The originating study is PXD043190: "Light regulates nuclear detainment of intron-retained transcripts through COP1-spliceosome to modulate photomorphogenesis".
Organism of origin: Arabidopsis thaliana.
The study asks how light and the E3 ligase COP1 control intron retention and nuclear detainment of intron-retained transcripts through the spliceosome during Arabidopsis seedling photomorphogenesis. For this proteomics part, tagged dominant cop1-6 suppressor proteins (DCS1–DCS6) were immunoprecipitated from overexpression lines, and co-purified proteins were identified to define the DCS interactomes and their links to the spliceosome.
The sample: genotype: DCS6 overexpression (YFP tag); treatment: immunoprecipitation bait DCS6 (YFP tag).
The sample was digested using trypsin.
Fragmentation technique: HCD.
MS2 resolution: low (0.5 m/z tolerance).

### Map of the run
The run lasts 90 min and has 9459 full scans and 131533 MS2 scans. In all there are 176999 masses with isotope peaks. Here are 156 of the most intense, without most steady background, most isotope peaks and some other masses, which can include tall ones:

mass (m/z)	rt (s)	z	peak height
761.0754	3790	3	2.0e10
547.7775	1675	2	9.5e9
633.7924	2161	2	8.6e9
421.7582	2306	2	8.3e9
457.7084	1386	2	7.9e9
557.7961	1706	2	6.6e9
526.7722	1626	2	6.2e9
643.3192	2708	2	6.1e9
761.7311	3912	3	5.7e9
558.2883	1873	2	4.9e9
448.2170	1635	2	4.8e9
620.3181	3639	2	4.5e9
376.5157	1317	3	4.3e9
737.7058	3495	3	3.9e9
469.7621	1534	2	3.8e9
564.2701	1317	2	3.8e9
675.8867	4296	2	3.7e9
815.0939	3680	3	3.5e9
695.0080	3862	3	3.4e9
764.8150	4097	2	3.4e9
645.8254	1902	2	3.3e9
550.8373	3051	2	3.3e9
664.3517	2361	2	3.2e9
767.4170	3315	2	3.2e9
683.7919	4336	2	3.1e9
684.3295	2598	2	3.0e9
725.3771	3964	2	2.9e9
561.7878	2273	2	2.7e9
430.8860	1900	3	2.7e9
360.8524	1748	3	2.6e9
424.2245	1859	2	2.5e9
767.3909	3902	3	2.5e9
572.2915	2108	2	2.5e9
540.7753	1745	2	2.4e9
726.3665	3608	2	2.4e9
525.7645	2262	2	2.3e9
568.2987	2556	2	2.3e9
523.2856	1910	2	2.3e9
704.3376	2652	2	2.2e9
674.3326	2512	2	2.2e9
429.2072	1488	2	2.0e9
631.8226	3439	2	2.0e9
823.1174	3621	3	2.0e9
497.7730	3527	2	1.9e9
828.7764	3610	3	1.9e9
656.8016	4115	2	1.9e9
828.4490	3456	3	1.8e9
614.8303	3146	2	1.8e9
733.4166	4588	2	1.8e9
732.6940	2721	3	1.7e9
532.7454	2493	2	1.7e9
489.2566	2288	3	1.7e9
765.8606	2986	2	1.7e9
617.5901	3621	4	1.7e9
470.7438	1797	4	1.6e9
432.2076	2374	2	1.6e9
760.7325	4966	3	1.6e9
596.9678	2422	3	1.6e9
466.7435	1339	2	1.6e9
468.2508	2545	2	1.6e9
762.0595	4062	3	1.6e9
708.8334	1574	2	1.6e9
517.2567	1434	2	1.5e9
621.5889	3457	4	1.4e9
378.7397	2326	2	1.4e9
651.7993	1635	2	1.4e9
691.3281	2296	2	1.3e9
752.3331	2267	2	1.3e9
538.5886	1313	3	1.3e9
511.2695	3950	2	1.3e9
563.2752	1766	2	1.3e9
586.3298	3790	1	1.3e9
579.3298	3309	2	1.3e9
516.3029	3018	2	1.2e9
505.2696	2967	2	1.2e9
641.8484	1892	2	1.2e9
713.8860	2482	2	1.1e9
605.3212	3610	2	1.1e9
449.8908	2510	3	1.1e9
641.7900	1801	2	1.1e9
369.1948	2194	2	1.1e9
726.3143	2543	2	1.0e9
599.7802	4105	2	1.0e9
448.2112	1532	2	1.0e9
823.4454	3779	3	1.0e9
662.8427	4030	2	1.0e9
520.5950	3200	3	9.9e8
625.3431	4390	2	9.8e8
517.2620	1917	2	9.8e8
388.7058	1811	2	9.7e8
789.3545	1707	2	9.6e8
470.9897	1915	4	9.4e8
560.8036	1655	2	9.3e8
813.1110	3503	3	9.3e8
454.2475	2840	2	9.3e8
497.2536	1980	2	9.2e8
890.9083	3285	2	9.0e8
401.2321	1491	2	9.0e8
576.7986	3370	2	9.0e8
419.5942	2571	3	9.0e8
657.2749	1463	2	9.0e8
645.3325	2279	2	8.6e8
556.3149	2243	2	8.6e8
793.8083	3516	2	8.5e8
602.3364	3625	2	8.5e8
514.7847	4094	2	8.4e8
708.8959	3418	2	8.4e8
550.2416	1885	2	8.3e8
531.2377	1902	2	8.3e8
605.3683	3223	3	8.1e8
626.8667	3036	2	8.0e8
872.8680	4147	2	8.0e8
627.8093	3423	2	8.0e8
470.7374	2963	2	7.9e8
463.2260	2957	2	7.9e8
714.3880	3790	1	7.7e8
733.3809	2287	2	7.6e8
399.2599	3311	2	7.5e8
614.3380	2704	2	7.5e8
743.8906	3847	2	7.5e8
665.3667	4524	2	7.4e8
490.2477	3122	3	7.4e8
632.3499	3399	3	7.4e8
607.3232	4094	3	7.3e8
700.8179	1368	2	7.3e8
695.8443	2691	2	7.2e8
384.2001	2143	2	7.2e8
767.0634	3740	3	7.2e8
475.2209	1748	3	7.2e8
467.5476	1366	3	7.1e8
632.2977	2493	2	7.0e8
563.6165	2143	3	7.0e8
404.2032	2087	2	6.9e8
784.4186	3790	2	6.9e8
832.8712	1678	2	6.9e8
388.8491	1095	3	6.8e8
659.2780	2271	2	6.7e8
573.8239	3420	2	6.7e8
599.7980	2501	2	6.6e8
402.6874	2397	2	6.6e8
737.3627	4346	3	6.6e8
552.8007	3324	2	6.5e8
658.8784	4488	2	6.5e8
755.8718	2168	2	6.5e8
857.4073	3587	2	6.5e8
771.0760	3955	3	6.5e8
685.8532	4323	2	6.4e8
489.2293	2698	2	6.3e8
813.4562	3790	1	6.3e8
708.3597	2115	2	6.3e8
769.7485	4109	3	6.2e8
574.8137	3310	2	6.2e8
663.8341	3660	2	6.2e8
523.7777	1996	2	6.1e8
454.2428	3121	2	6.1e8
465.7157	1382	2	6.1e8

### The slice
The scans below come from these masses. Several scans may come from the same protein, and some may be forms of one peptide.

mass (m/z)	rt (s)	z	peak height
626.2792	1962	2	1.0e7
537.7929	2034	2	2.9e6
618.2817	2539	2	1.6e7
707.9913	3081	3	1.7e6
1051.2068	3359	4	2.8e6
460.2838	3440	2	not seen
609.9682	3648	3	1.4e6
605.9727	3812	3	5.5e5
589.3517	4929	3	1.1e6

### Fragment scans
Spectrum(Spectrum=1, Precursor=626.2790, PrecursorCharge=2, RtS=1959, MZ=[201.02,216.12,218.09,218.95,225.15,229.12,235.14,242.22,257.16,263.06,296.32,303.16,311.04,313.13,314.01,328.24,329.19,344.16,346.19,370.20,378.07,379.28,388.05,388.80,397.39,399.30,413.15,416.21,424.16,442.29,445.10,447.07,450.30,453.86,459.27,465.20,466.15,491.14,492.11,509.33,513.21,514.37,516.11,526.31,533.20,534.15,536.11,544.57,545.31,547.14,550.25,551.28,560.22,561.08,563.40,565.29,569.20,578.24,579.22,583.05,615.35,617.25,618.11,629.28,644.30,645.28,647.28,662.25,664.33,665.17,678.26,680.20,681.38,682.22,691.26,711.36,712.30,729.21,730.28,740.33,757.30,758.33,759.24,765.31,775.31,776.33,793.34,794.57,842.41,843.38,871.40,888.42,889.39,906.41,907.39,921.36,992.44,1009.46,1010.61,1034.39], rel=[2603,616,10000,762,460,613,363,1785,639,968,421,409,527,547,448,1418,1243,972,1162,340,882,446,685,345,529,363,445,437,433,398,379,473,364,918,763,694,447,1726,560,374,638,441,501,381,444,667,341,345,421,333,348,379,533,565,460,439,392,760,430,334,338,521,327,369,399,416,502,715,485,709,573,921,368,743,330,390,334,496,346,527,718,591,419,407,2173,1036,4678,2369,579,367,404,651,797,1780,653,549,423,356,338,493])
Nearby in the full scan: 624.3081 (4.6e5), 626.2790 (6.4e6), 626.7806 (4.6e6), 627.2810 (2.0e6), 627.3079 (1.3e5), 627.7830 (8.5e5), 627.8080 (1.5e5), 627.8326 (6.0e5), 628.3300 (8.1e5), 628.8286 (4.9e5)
Peaks accounted for: y2-NH3 or a2 at 201.02 | y2 at 218.09 | b2 at 229.12 | y3-H2O at 328.24 | b3 at 344.16 | y3 at 346.19 | y4 at 459.27 | b4 at 491.14 | b4 isotope at 492.11 | b5-H2O at 560.22 | b5 at 578.24 | b6-H2O at 647.28 | b6 at 665.17 | b7-H2O at 775.31 | b7 at 793.34 | b8-H2O at 888.42 | b8-NH3 at 889.39 | b8 at 906.41 | b8 isotope at 907.39 | b9 at 1034.39
Top hit: IDDM[Oxidation]SSQLQAQ
P(correct): 99%
Protein: Nascent polypeptide-associated complex subunit alpha-like protein 4 (At4g10480, Q9SZY1)

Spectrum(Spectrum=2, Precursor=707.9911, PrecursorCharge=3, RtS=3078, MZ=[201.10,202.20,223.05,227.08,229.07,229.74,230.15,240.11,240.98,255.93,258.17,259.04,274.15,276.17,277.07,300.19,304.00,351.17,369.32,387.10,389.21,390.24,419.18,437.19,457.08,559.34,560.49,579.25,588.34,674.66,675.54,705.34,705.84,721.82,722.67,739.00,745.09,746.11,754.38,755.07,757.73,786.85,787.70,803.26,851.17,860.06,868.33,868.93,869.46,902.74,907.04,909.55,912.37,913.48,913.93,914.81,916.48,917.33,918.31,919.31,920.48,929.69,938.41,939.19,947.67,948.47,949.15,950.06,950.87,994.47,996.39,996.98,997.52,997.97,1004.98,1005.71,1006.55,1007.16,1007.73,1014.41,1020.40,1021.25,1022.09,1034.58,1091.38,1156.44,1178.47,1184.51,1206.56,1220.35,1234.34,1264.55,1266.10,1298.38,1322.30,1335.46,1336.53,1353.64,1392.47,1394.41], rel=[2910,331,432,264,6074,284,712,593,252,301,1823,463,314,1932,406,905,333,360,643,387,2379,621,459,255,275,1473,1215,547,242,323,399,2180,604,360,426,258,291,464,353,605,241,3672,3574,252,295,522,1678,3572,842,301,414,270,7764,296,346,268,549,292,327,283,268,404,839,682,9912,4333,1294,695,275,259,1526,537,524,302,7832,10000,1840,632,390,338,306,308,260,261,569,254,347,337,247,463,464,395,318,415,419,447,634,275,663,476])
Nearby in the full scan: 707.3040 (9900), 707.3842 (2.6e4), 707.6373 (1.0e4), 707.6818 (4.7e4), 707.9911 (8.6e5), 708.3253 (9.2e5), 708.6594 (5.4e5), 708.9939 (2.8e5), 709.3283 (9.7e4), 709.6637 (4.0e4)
Peaks accounted for: a2 at 201.10 | b2 at 229.07 | y2-H2O at 258.17 | y2 at 276.17 | b3 at 300.19 | b4 at 387.10 | y3 at 389.21 | y3 isotope at 390.24 | y5 at 559.34 | y12++ at 705.34 | y13++ at 786.85 | y14++ at 868.33 | y15++ at 912.37 | y16-H2O++ at 938.41 | y16++ at 947.67 | y17-NH3++ or y17-H2O++ at 996.39 | y17++ at 1004.98
Top hit: IDASYYGYRDDEDGILEK
P(correct): 99%
Protein: hypothetical protein (At3g18790, A0A384KQ28)

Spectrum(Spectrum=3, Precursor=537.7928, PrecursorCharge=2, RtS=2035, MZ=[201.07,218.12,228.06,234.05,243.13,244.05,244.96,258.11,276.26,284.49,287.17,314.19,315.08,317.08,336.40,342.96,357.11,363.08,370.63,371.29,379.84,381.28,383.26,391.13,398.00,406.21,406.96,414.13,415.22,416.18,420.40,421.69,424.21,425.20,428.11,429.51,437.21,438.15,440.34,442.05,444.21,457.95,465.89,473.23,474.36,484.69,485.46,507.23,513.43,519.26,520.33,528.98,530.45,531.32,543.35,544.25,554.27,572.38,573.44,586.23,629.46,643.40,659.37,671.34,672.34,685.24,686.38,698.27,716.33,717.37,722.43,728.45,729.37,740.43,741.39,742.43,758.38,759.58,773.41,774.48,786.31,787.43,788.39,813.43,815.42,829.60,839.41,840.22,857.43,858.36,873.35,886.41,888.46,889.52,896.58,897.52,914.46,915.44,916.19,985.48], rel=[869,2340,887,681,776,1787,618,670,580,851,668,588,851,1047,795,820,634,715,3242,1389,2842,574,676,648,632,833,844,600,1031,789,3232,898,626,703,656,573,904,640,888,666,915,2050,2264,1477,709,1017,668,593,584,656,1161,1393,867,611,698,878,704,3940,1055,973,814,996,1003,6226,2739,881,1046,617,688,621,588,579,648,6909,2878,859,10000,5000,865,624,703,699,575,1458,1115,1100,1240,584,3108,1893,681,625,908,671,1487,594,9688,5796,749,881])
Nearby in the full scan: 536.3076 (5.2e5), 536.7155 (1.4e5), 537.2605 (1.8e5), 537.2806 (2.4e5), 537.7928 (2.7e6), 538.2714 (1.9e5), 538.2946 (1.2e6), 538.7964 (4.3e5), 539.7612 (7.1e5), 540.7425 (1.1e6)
Peaks accounted for: y3 at 218.12 | y4 at 317.08 | b5 at 473.23 | precursor-H2O++ at 528.98 | a6 at 544.25 | b6-H2O at 554.27 | b6 at 572.38 | b6 isotope at 573.44 | a7 at 643.40 | b7 at 671.34 | b7 isotope at 672.34 | b8-H2O at 740.43 | b8 at 758.38 | b9-H2O at 839.41 | b9-H2O isotope at 840.22 | b9 at 857.43 | b9 isotope at 858.36 | b10 at 914.46 | b10 isotope at 915.44 | b11 at 985.48
Top hit: KGASEVVSVGAA
P(correct): 99%
Protein: hypothetical protein (At3g18790, A0A384KQ28)

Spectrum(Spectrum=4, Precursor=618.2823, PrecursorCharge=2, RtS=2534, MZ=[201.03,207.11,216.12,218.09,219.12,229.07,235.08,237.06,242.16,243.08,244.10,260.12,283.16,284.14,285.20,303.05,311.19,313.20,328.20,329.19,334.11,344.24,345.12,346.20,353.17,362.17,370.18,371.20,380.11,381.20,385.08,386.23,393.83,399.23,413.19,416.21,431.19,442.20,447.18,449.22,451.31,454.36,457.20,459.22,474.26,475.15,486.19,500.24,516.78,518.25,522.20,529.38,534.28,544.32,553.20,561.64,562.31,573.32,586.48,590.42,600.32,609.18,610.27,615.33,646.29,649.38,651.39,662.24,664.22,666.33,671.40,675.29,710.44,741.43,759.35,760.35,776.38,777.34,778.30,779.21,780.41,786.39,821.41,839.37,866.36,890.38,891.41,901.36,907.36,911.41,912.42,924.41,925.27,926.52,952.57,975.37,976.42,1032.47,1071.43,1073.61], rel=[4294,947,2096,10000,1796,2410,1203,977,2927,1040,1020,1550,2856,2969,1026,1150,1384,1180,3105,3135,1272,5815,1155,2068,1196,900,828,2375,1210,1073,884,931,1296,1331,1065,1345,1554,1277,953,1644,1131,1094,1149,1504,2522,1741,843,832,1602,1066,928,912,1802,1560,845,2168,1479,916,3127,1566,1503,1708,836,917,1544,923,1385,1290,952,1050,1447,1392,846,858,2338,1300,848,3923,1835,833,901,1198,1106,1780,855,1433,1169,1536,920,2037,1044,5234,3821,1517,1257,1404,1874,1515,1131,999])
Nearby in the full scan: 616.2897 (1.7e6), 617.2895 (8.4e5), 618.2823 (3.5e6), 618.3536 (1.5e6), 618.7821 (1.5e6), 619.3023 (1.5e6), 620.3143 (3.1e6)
Against scan 1, the neutral mass is about 15.99 Da lighter. The peaks in common include that scan's b2, b3, y2, y3 and y4. Shifted by that mass: scan 1's b5 to 562.31, b7 to 777.34, b8 to 890.38.
Peaks accounted for: a2 at 201.03 | y2 at 218.09 | b2 at 229.07 | y3-H2O at 328.20 | y3-NH3 at 329.19 | b3 at 344.24 | y3 at 346.20 | a4 at 447.18 | b4-H2O at 457.20 | y4 at 459.22 | b5 at 562.31 | b7-H2O at 759.35 | b7 at 777.34 | b7 isotope at 778.30 | b8 at 890.38
Top hit: IDDMSSQLQAQ
P(correct): 99%
Protein: Nascent polypeptide-associated complex subunit alpha-like protein 4 (At4g10480, Q9SZY1)

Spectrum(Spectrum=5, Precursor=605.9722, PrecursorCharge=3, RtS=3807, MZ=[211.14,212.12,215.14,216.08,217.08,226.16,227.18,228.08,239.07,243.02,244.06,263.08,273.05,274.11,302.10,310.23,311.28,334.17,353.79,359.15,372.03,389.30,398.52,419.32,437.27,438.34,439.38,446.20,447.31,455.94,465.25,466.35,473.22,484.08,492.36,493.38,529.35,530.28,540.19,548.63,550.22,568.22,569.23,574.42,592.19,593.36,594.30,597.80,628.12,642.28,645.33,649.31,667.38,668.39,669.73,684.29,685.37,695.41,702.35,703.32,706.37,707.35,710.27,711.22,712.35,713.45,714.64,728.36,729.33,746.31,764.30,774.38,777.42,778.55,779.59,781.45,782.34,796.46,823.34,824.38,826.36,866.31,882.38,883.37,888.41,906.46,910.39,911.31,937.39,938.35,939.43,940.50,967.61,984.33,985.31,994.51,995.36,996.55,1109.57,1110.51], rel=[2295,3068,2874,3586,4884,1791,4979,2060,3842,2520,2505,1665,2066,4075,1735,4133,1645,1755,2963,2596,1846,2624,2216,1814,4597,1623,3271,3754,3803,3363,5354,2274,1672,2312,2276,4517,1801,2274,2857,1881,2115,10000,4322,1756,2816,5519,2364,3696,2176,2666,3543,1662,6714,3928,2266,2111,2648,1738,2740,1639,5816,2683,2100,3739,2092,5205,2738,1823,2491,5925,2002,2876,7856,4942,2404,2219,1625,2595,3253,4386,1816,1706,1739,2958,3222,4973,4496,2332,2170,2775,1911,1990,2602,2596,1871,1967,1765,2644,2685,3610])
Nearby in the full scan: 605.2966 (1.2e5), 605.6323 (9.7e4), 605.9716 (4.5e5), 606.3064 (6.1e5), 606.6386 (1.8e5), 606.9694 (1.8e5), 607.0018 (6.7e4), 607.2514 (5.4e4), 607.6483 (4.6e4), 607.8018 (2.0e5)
Peaks accounted for: b3 at 310.23 | b4 at 439.38 | y4 at 446.20 | b8++ at 455.94 | b5 at 568.22 | b5 isotope at 569.23 | y5 at 593.36 | y5 isotope at 594.30 | b6-H2O at 649.31 | b6 at 667.38 | y6 at 706.37 | y6 isotope at 707.35 | y7 at 777.42 | y7 isotope at 778.55 | b7 at 781.45 | y8 at 906.46 | b8 at 910.39 | b8 isotope at 911.31 | b10 at 1110.51
Top hit: PVIEEVNEEALM[Oxidation]DAIK
P(correct): 99%
Protein: Nascent polypeptide-associated complex subunit alpha-like protein 4 (At4g10480, Q9SZY1)

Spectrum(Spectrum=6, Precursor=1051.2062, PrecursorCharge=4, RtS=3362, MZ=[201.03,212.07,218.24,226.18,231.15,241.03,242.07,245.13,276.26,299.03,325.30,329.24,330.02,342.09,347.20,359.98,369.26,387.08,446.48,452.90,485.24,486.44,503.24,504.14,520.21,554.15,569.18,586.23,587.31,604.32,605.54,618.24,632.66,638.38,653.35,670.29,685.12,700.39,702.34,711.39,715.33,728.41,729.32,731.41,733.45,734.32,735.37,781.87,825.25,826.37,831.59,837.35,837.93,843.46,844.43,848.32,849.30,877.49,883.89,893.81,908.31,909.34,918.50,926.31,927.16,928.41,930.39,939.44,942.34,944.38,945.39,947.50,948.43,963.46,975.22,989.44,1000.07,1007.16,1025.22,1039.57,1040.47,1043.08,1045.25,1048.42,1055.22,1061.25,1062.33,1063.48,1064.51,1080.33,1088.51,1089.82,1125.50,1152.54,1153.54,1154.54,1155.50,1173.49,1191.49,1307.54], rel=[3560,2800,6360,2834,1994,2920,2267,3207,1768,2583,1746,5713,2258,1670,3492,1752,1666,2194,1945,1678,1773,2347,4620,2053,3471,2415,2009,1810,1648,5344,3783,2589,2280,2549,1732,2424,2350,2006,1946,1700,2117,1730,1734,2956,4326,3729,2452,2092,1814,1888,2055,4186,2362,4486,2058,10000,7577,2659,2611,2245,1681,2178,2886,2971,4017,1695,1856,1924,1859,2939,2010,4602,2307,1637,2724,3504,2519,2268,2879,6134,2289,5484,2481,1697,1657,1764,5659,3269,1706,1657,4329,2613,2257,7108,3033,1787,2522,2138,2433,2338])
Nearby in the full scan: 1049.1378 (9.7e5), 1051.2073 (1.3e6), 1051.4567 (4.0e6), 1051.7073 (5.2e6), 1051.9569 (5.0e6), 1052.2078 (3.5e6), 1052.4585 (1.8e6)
Peaks accounted for: b3++ at 212.07 | y2 at 218.24 | b2 at 276.26 | y3 at 347.20 | y5-H2O at 485.24 | y5 at 503.24 | y5 isotope at 504.14 | b4 at 520.21 | y6 at 604.32 | b5-NH3 at 618.24 | y13++ at 711.39 | y7-H2O at 715.33 | y7 at 733.45 | y8 at 848.32 | b17++ at 927.16 | y9-NH3 at 930.39 | y9 at 947.50 | y9 isotope at 948.43 | b9 or b20-H2O++ at 1039.57 | b20++ at 1048.42 | y10 at 1062.33 | y10 isotope at 1063.48 | b10 at 1152.54 | b10 isotope at 1153.54 | y11-H2O at 1173.49 | y11 at 1191.49
Top hit: FKM[Oxidation]PDVASM[Oxidation]IPNTDGSEAATVAQEEEDDEDVDETGVEAK
P(correct): 99%
Protein: Nascent polypeptide-associated complex subunit alpha-like protein 4 (At4g10480, Q9SZY1)

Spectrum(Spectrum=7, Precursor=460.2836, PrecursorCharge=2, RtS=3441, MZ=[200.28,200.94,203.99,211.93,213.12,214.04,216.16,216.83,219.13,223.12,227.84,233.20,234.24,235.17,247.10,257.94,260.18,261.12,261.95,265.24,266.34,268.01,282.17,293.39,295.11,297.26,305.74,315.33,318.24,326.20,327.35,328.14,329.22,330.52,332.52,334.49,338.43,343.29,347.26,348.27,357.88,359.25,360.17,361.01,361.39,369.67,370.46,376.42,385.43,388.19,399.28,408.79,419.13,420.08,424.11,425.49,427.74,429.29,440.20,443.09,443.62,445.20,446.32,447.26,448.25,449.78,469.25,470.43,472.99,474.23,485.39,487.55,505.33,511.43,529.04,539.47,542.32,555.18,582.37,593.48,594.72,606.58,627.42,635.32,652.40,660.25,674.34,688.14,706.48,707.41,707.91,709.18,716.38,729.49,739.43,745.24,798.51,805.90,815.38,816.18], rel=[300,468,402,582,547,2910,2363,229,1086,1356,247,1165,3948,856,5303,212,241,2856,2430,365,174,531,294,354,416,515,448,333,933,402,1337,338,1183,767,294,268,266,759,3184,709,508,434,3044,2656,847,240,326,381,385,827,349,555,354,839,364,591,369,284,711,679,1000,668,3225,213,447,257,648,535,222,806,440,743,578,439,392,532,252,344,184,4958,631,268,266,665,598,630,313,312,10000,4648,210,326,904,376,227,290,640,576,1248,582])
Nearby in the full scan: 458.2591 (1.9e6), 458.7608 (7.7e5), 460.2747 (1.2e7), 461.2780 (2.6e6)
Peaks accounted for: b2 at 214.04 | y2-H2O at 216.16 | y2 at 234.24 | b3 at 327.35 | y3-H2O at 329.22 | y3 at 347.26 | y4 at 446.32 | y4 isotope at 447.26 | b4 at 474.23 | y5 at 593.48 | y6 at 706.48 | y6 isotope at 707.41
Top hit: NVLFVISK
P(correct): 99%
Protein: Nascent polypeptide-associated complex subunit alpha-like protein 4 (At4g10480, Q9SZY1) (or a close relative)

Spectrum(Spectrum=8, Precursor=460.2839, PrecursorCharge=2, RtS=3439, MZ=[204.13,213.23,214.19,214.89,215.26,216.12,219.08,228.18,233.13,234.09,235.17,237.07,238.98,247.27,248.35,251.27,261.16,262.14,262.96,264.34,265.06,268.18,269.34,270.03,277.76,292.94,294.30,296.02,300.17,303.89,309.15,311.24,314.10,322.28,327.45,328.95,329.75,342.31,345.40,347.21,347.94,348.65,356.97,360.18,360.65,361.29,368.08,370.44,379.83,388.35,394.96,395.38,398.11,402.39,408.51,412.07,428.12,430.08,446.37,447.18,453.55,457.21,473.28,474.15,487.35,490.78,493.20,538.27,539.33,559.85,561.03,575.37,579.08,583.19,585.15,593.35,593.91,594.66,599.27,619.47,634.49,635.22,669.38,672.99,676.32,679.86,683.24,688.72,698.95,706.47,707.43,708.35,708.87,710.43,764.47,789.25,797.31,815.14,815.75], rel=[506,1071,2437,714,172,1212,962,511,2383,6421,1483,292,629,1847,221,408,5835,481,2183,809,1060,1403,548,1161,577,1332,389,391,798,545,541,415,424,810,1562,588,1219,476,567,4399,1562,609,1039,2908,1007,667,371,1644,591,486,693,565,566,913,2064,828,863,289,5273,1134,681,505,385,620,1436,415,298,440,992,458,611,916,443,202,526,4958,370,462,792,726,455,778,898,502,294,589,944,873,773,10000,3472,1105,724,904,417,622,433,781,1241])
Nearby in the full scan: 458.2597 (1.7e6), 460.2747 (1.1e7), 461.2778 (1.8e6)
Same precursor as scan 7 and at about the same time. The peaks in common include that scan's b2, b4, y2, y3, y4, y5 and y6.
Peaks accounted for: b2 at 214.19 | y2-H2O at 216.12 | y2 at 234.09 | b3-H2O at 309.15 | y3 at 347.21 | y4 at 446.37 | y4 isotope at 447.18 | b4-NH3 at 457.21 | b4 at 474.15 | y5-H2O at 575.37 | y5 at 593.35 | b6-NH3 at 669.38 | y6 at 706.47 | y6 isotope at 707.43
Top hit: NVLFVISK
P(correct): 99%
Protein: Nascent polypeptide-associated complex subunit alpha-like protein 4 (At4g10480, Q9SZY1) (or a close relative)

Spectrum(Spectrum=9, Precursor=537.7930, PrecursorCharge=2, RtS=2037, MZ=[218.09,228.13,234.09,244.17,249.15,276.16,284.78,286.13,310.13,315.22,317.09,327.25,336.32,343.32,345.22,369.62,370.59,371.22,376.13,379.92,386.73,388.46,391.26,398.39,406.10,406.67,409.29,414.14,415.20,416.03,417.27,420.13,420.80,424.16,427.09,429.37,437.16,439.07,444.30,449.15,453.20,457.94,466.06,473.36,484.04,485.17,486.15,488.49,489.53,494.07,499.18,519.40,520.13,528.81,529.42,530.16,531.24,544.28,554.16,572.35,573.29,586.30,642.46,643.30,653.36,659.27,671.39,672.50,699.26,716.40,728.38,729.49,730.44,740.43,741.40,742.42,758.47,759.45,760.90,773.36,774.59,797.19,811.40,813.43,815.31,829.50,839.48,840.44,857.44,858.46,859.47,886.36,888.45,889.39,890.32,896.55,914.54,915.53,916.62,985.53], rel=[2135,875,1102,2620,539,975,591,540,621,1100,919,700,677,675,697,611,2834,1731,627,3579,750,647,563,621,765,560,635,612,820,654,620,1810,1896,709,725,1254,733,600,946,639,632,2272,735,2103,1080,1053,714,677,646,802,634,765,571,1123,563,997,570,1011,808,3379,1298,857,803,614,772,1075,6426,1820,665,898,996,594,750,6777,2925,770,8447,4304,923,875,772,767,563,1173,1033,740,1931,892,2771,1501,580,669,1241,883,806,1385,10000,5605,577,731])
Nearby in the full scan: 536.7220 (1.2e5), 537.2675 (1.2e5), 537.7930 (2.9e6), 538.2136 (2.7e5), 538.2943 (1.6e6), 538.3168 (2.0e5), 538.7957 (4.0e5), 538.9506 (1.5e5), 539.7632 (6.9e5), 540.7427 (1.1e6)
The same precursor as scan 3 and at about the same time. Shared peaks include that scan's b6, b7, b8, b9, b10, b11, y3 and y4.
Peaks accounted for: y3 at 218.09 | y4 at 317.09 | b4-NH3 at 327.25 | b8++ at 379.92 | b5 at 473.36 | precursor-H2O++ at 528.81 | b6 at 572.35 | b6 isotope at 573.29 | b7-H2O at 653.36 | b7 at 671.39 | b7 isotope at 672.50 | a8 at 730.44 | b8-H2O at 740.43 | b8 at 758.47 | b8 isotope at 759.45 | a9 at 829.50 | b9-H2O at 839.48 | b9 at 857.44 | b9 isotope at 858.46 | b10-H2O at 896.55 | b10 at 914.54 | b10 isotope at 915.53 | b11 at 985.53
Top hit: KGASEVVSVGAA
P(correct): 99%
Protein: hypothetical protein (At3g18790, A0A384KQ28)

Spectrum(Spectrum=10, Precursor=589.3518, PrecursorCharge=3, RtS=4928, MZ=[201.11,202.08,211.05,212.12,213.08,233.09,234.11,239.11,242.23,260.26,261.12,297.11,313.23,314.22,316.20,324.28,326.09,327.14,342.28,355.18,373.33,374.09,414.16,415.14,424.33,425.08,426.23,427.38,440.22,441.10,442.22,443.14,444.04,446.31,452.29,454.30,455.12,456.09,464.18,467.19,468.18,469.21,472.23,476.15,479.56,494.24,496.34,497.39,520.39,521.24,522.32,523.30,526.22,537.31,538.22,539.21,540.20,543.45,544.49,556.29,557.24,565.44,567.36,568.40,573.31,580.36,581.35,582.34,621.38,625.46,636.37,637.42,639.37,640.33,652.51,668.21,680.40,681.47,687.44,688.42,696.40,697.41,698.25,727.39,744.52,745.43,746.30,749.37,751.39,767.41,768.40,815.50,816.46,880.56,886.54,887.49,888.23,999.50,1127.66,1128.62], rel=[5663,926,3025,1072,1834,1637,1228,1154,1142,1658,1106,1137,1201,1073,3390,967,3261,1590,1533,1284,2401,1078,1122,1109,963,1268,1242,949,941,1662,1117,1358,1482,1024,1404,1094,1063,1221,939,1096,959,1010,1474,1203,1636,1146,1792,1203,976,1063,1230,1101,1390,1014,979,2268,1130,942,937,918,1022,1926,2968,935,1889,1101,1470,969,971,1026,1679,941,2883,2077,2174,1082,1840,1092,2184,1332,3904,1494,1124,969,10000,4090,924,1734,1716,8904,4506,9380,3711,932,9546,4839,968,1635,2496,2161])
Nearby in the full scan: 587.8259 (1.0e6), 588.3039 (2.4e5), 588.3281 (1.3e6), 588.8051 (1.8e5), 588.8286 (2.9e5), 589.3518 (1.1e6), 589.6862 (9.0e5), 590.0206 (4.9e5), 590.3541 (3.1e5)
Peaks accounted for: b2 at 201.11 | y2-H2O at 242.23 | y2 at 260.26 | b3 at 316.20 | y3 at 373.33 | y9++ at 444.04 | y4-H2O at 454.30 | b5 at 526.22 | y5 at 573.31 | b6-H2O or y13++ at 621.38 | b6 at 639.37 | y6 at 687.44 | b7 at 696.40 | y7-NH3 at 727.39 | y7 at 744.52 | y7 isotope at 745.43 | b8 at 767.41 | b8 isotope at 768.40 | y8 at 815.50 | y8 isotope at 816.46 | b9 at 880.56 | y9 at 886.54 | y9 isotope at 887.49 | y12 at 1127.66 | y12 isotope at 1128.62
Top hit: SLDPLIGAIAAGNTVLLK
P(correct): 99%
Protein: Aldehyde dehydrogenase family 3 member F1 (ALDH3F1, Q70E96)

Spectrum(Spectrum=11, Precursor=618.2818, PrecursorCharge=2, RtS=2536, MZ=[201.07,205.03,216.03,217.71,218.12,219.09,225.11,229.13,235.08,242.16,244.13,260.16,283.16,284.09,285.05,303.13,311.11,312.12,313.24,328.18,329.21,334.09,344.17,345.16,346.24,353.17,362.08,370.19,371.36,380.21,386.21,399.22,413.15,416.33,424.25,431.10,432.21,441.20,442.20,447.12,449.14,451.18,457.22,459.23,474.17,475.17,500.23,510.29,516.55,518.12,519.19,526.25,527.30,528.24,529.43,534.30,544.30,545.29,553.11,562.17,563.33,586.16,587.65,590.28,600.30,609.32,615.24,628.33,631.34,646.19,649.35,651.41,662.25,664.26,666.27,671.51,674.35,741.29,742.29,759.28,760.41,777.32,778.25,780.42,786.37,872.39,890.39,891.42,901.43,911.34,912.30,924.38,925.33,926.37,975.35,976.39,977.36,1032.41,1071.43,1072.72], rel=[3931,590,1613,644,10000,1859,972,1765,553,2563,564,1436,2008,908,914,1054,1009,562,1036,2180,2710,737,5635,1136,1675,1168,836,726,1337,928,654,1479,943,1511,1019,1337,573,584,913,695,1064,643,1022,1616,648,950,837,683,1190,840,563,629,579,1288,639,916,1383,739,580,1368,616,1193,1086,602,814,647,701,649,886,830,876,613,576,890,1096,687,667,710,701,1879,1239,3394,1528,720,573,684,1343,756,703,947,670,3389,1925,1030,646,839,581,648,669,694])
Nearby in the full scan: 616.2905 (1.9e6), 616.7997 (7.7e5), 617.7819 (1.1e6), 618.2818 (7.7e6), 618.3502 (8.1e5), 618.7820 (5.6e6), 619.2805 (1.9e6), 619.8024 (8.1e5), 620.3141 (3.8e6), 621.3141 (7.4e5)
Same precursor as scan 4 and at about the same time. Recurring here: scan 4's b2, b3, b5, b7, b8, y2, y3 and y4.
Peaks accounted for: a2 at 201.07 | y2 at 218.12 | b2 at 229.13 | y3-H2O at 328.18 | b3 at 344.17 | y3 at 346.24 | y4-H2O at 441.20 | y4-NH3 at 442.20 | a4 at 447.12 | b4-H2O at 457.22 | y4 at 459.23 | b4 at 475.17 | b5-H2O at 544.30 | b5 at 562.17 | b5 isotope at 563.33 | precursor-H2O++ at 609.32 | b6-H2O at 631.34 | b6 at 649.35 | y6 at 674.35 | b7-H2O at 759.28 | b7 at 777.32 | b7 isotope at 778.25 | b8-H2O at 872.39 | b8 at 890.39 | b8 isotope at 891.42 | b10-H2O at 1071.43
Top hit: IDDMSSQLQAQ
P(correct): 99%
Protein: Nascent polypeptide-associated complex subunit alpha-like protein 4 (At4g10480, Q9SZY1)

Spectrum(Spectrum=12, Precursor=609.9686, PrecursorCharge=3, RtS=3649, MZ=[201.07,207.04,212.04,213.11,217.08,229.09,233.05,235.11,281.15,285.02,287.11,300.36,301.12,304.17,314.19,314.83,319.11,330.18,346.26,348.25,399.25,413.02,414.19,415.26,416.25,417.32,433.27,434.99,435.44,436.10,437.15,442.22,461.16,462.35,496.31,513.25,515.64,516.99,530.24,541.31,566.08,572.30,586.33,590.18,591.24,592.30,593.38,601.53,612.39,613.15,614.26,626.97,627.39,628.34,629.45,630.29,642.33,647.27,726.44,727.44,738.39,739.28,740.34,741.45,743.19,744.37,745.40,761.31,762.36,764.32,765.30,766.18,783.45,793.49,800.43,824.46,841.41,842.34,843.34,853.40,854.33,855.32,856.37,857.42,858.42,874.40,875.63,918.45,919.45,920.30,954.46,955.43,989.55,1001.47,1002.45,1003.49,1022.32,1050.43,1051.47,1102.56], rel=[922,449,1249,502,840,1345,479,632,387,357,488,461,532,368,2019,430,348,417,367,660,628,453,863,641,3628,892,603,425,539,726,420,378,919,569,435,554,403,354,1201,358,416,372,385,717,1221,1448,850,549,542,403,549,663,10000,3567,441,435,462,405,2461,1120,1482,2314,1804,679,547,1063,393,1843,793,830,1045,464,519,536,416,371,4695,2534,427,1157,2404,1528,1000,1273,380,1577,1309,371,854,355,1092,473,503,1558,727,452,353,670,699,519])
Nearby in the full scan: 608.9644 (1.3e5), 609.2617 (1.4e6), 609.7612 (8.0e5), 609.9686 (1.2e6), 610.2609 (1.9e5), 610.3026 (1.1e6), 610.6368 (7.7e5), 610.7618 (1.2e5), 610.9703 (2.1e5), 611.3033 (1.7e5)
Peaks accounted for: b2 at 233.05 | y3-H2O at 301.12 | y6++ at 314.19 | y3 at 319.11 | b3 at 348.25 | y4 at 416.25 | y4 isotope at 417.32 | b4 at 461.16 | y5-NH3 at 513.25 | y5 at 530.24 | b5 at 590.18 | y11++ at 591.24 | b11-H2O++ at 592.30 | y6 at 627.39 | y6 isotope at 628.34 | b6 at 647.27 | y7 at 726.44 | y7 isotope at 727.44 | b7-NH3 at 744.37 | b7-NH3 isotope at 745.40 | b7 at 761.31 | b7 isotope at 762.36 | y8 at 841.41 | y8 isotope at 842.34 | b8 at 874.40 | y9 at 954.46 | y9 isotope at 955.43 | b10 at 1102.56
Top hit: MTDLEGNIIDVPNPSGR
P(correct): 99%
Protein: hypothetical protein (At3g18790, A0A384KQ28)

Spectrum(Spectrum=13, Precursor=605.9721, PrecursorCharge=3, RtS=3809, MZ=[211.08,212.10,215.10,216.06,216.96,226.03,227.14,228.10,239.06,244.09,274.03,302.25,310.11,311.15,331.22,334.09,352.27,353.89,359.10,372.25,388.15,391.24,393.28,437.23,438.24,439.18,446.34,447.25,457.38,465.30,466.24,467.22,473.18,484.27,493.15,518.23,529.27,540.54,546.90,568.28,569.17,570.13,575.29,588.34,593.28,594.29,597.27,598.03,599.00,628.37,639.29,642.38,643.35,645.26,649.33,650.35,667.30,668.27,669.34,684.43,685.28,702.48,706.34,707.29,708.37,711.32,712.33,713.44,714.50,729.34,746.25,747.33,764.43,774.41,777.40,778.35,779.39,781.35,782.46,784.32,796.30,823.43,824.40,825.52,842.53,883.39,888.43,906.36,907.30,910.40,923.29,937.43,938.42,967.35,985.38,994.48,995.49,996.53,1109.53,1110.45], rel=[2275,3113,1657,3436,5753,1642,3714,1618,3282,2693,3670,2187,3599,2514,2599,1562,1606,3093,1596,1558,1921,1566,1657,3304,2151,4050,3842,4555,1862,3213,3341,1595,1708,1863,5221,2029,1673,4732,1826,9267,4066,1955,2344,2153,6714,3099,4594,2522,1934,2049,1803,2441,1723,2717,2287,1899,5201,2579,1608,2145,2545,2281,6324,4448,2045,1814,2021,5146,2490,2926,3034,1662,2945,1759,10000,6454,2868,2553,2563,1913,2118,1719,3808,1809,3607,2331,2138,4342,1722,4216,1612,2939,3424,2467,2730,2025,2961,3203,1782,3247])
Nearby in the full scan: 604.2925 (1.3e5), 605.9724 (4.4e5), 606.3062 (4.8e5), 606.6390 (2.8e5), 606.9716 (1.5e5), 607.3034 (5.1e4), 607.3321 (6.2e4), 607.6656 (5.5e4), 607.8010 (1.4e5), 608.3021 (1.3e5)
The same precursor as scan 5 and at about the same time. The peaks in common include that scan's b7, b8, b10, y4, y5, y6, y7 and y8.
Peaks accounted for: b3 at 310.11 | y3 at 331.22 | b4 at 439.18 | y4 at 446.34 | y9++ at 518.23 | b10-H2O++ at 546.90 | b5 at 568.28 | b5 isotope at 569.17 | y10++ or y5-H2O at 575.29 | y5 at 593.28 | y5 isotope at 594.29 | a6 at 639.29 | b6-H2O at 649.33 | b6 at 667.30 | b6 isotope at 668.27 | y6 at 706.34 | y7 at 777.40 | y7 isotope at 778.35 | b7 at 781.35 | y8 at 906.36 | y8 isotope at 907.30 | b8 at 910.40 | b10 at 1110.45
Top hit: PVIEEVNEEALM[Oxidation]DAIK
P(correct): 99%
Protein: Nascent polypeptide-associated complex subunit alpha-like protein 4 (At4g10480, Q9SZY1)

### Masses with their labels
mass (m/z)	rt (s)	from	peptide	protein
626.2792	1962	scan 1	IDDM[Oxidation]SSQLQAQ	At4g10480
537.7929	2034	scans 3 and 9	KGASEVVSVGAA	hypothetical protein (A0A384KQ28)
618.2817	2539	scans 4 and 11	IDDMSSQLQAQ	At4g10480
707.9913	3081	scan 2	IDASYYGYRDDEDGILEK	hypothetical protein (A0A384KQ28)
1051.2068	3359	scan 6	FKM[Oxidation]PDVASM[Oxidation]IPNTDGSEAATVAQEEEDDEDVDETGVEAK	At4g10480
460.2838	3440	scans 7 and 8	NVLFVISK	At4g10480 (or a close relative)
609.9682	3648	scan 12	MTDLEGNIIDVPNPSGR	hypothetical protein (A0A384KQ28)
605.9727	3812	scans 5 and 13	PVIEEVNEEALM[Oxidation]DAIK	At4g10480
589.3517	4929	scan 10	SLDPLIGAIAAGNTVLLK	ALDH3F1

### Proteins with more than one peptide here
- Scans 1, 4, 5, 6, 7, 8, 11 and 13: 4 peptides of Nascent polypeptide-associated complex subunit alpha-like protein 4 (At4g10480, Q9SZY1). These scans cover residues 4-19, 96-103, 123-133 and 138-176 of its 212 residues. 1 of the peptides could also come from a close relative.
- Scans 2, 3, 9 and 12: 3 peptides of hypothetical protein (At3g18790, A0A384KQ28). These scans cover residues 107-123, 162-179 and 208-219 of its 300 residues.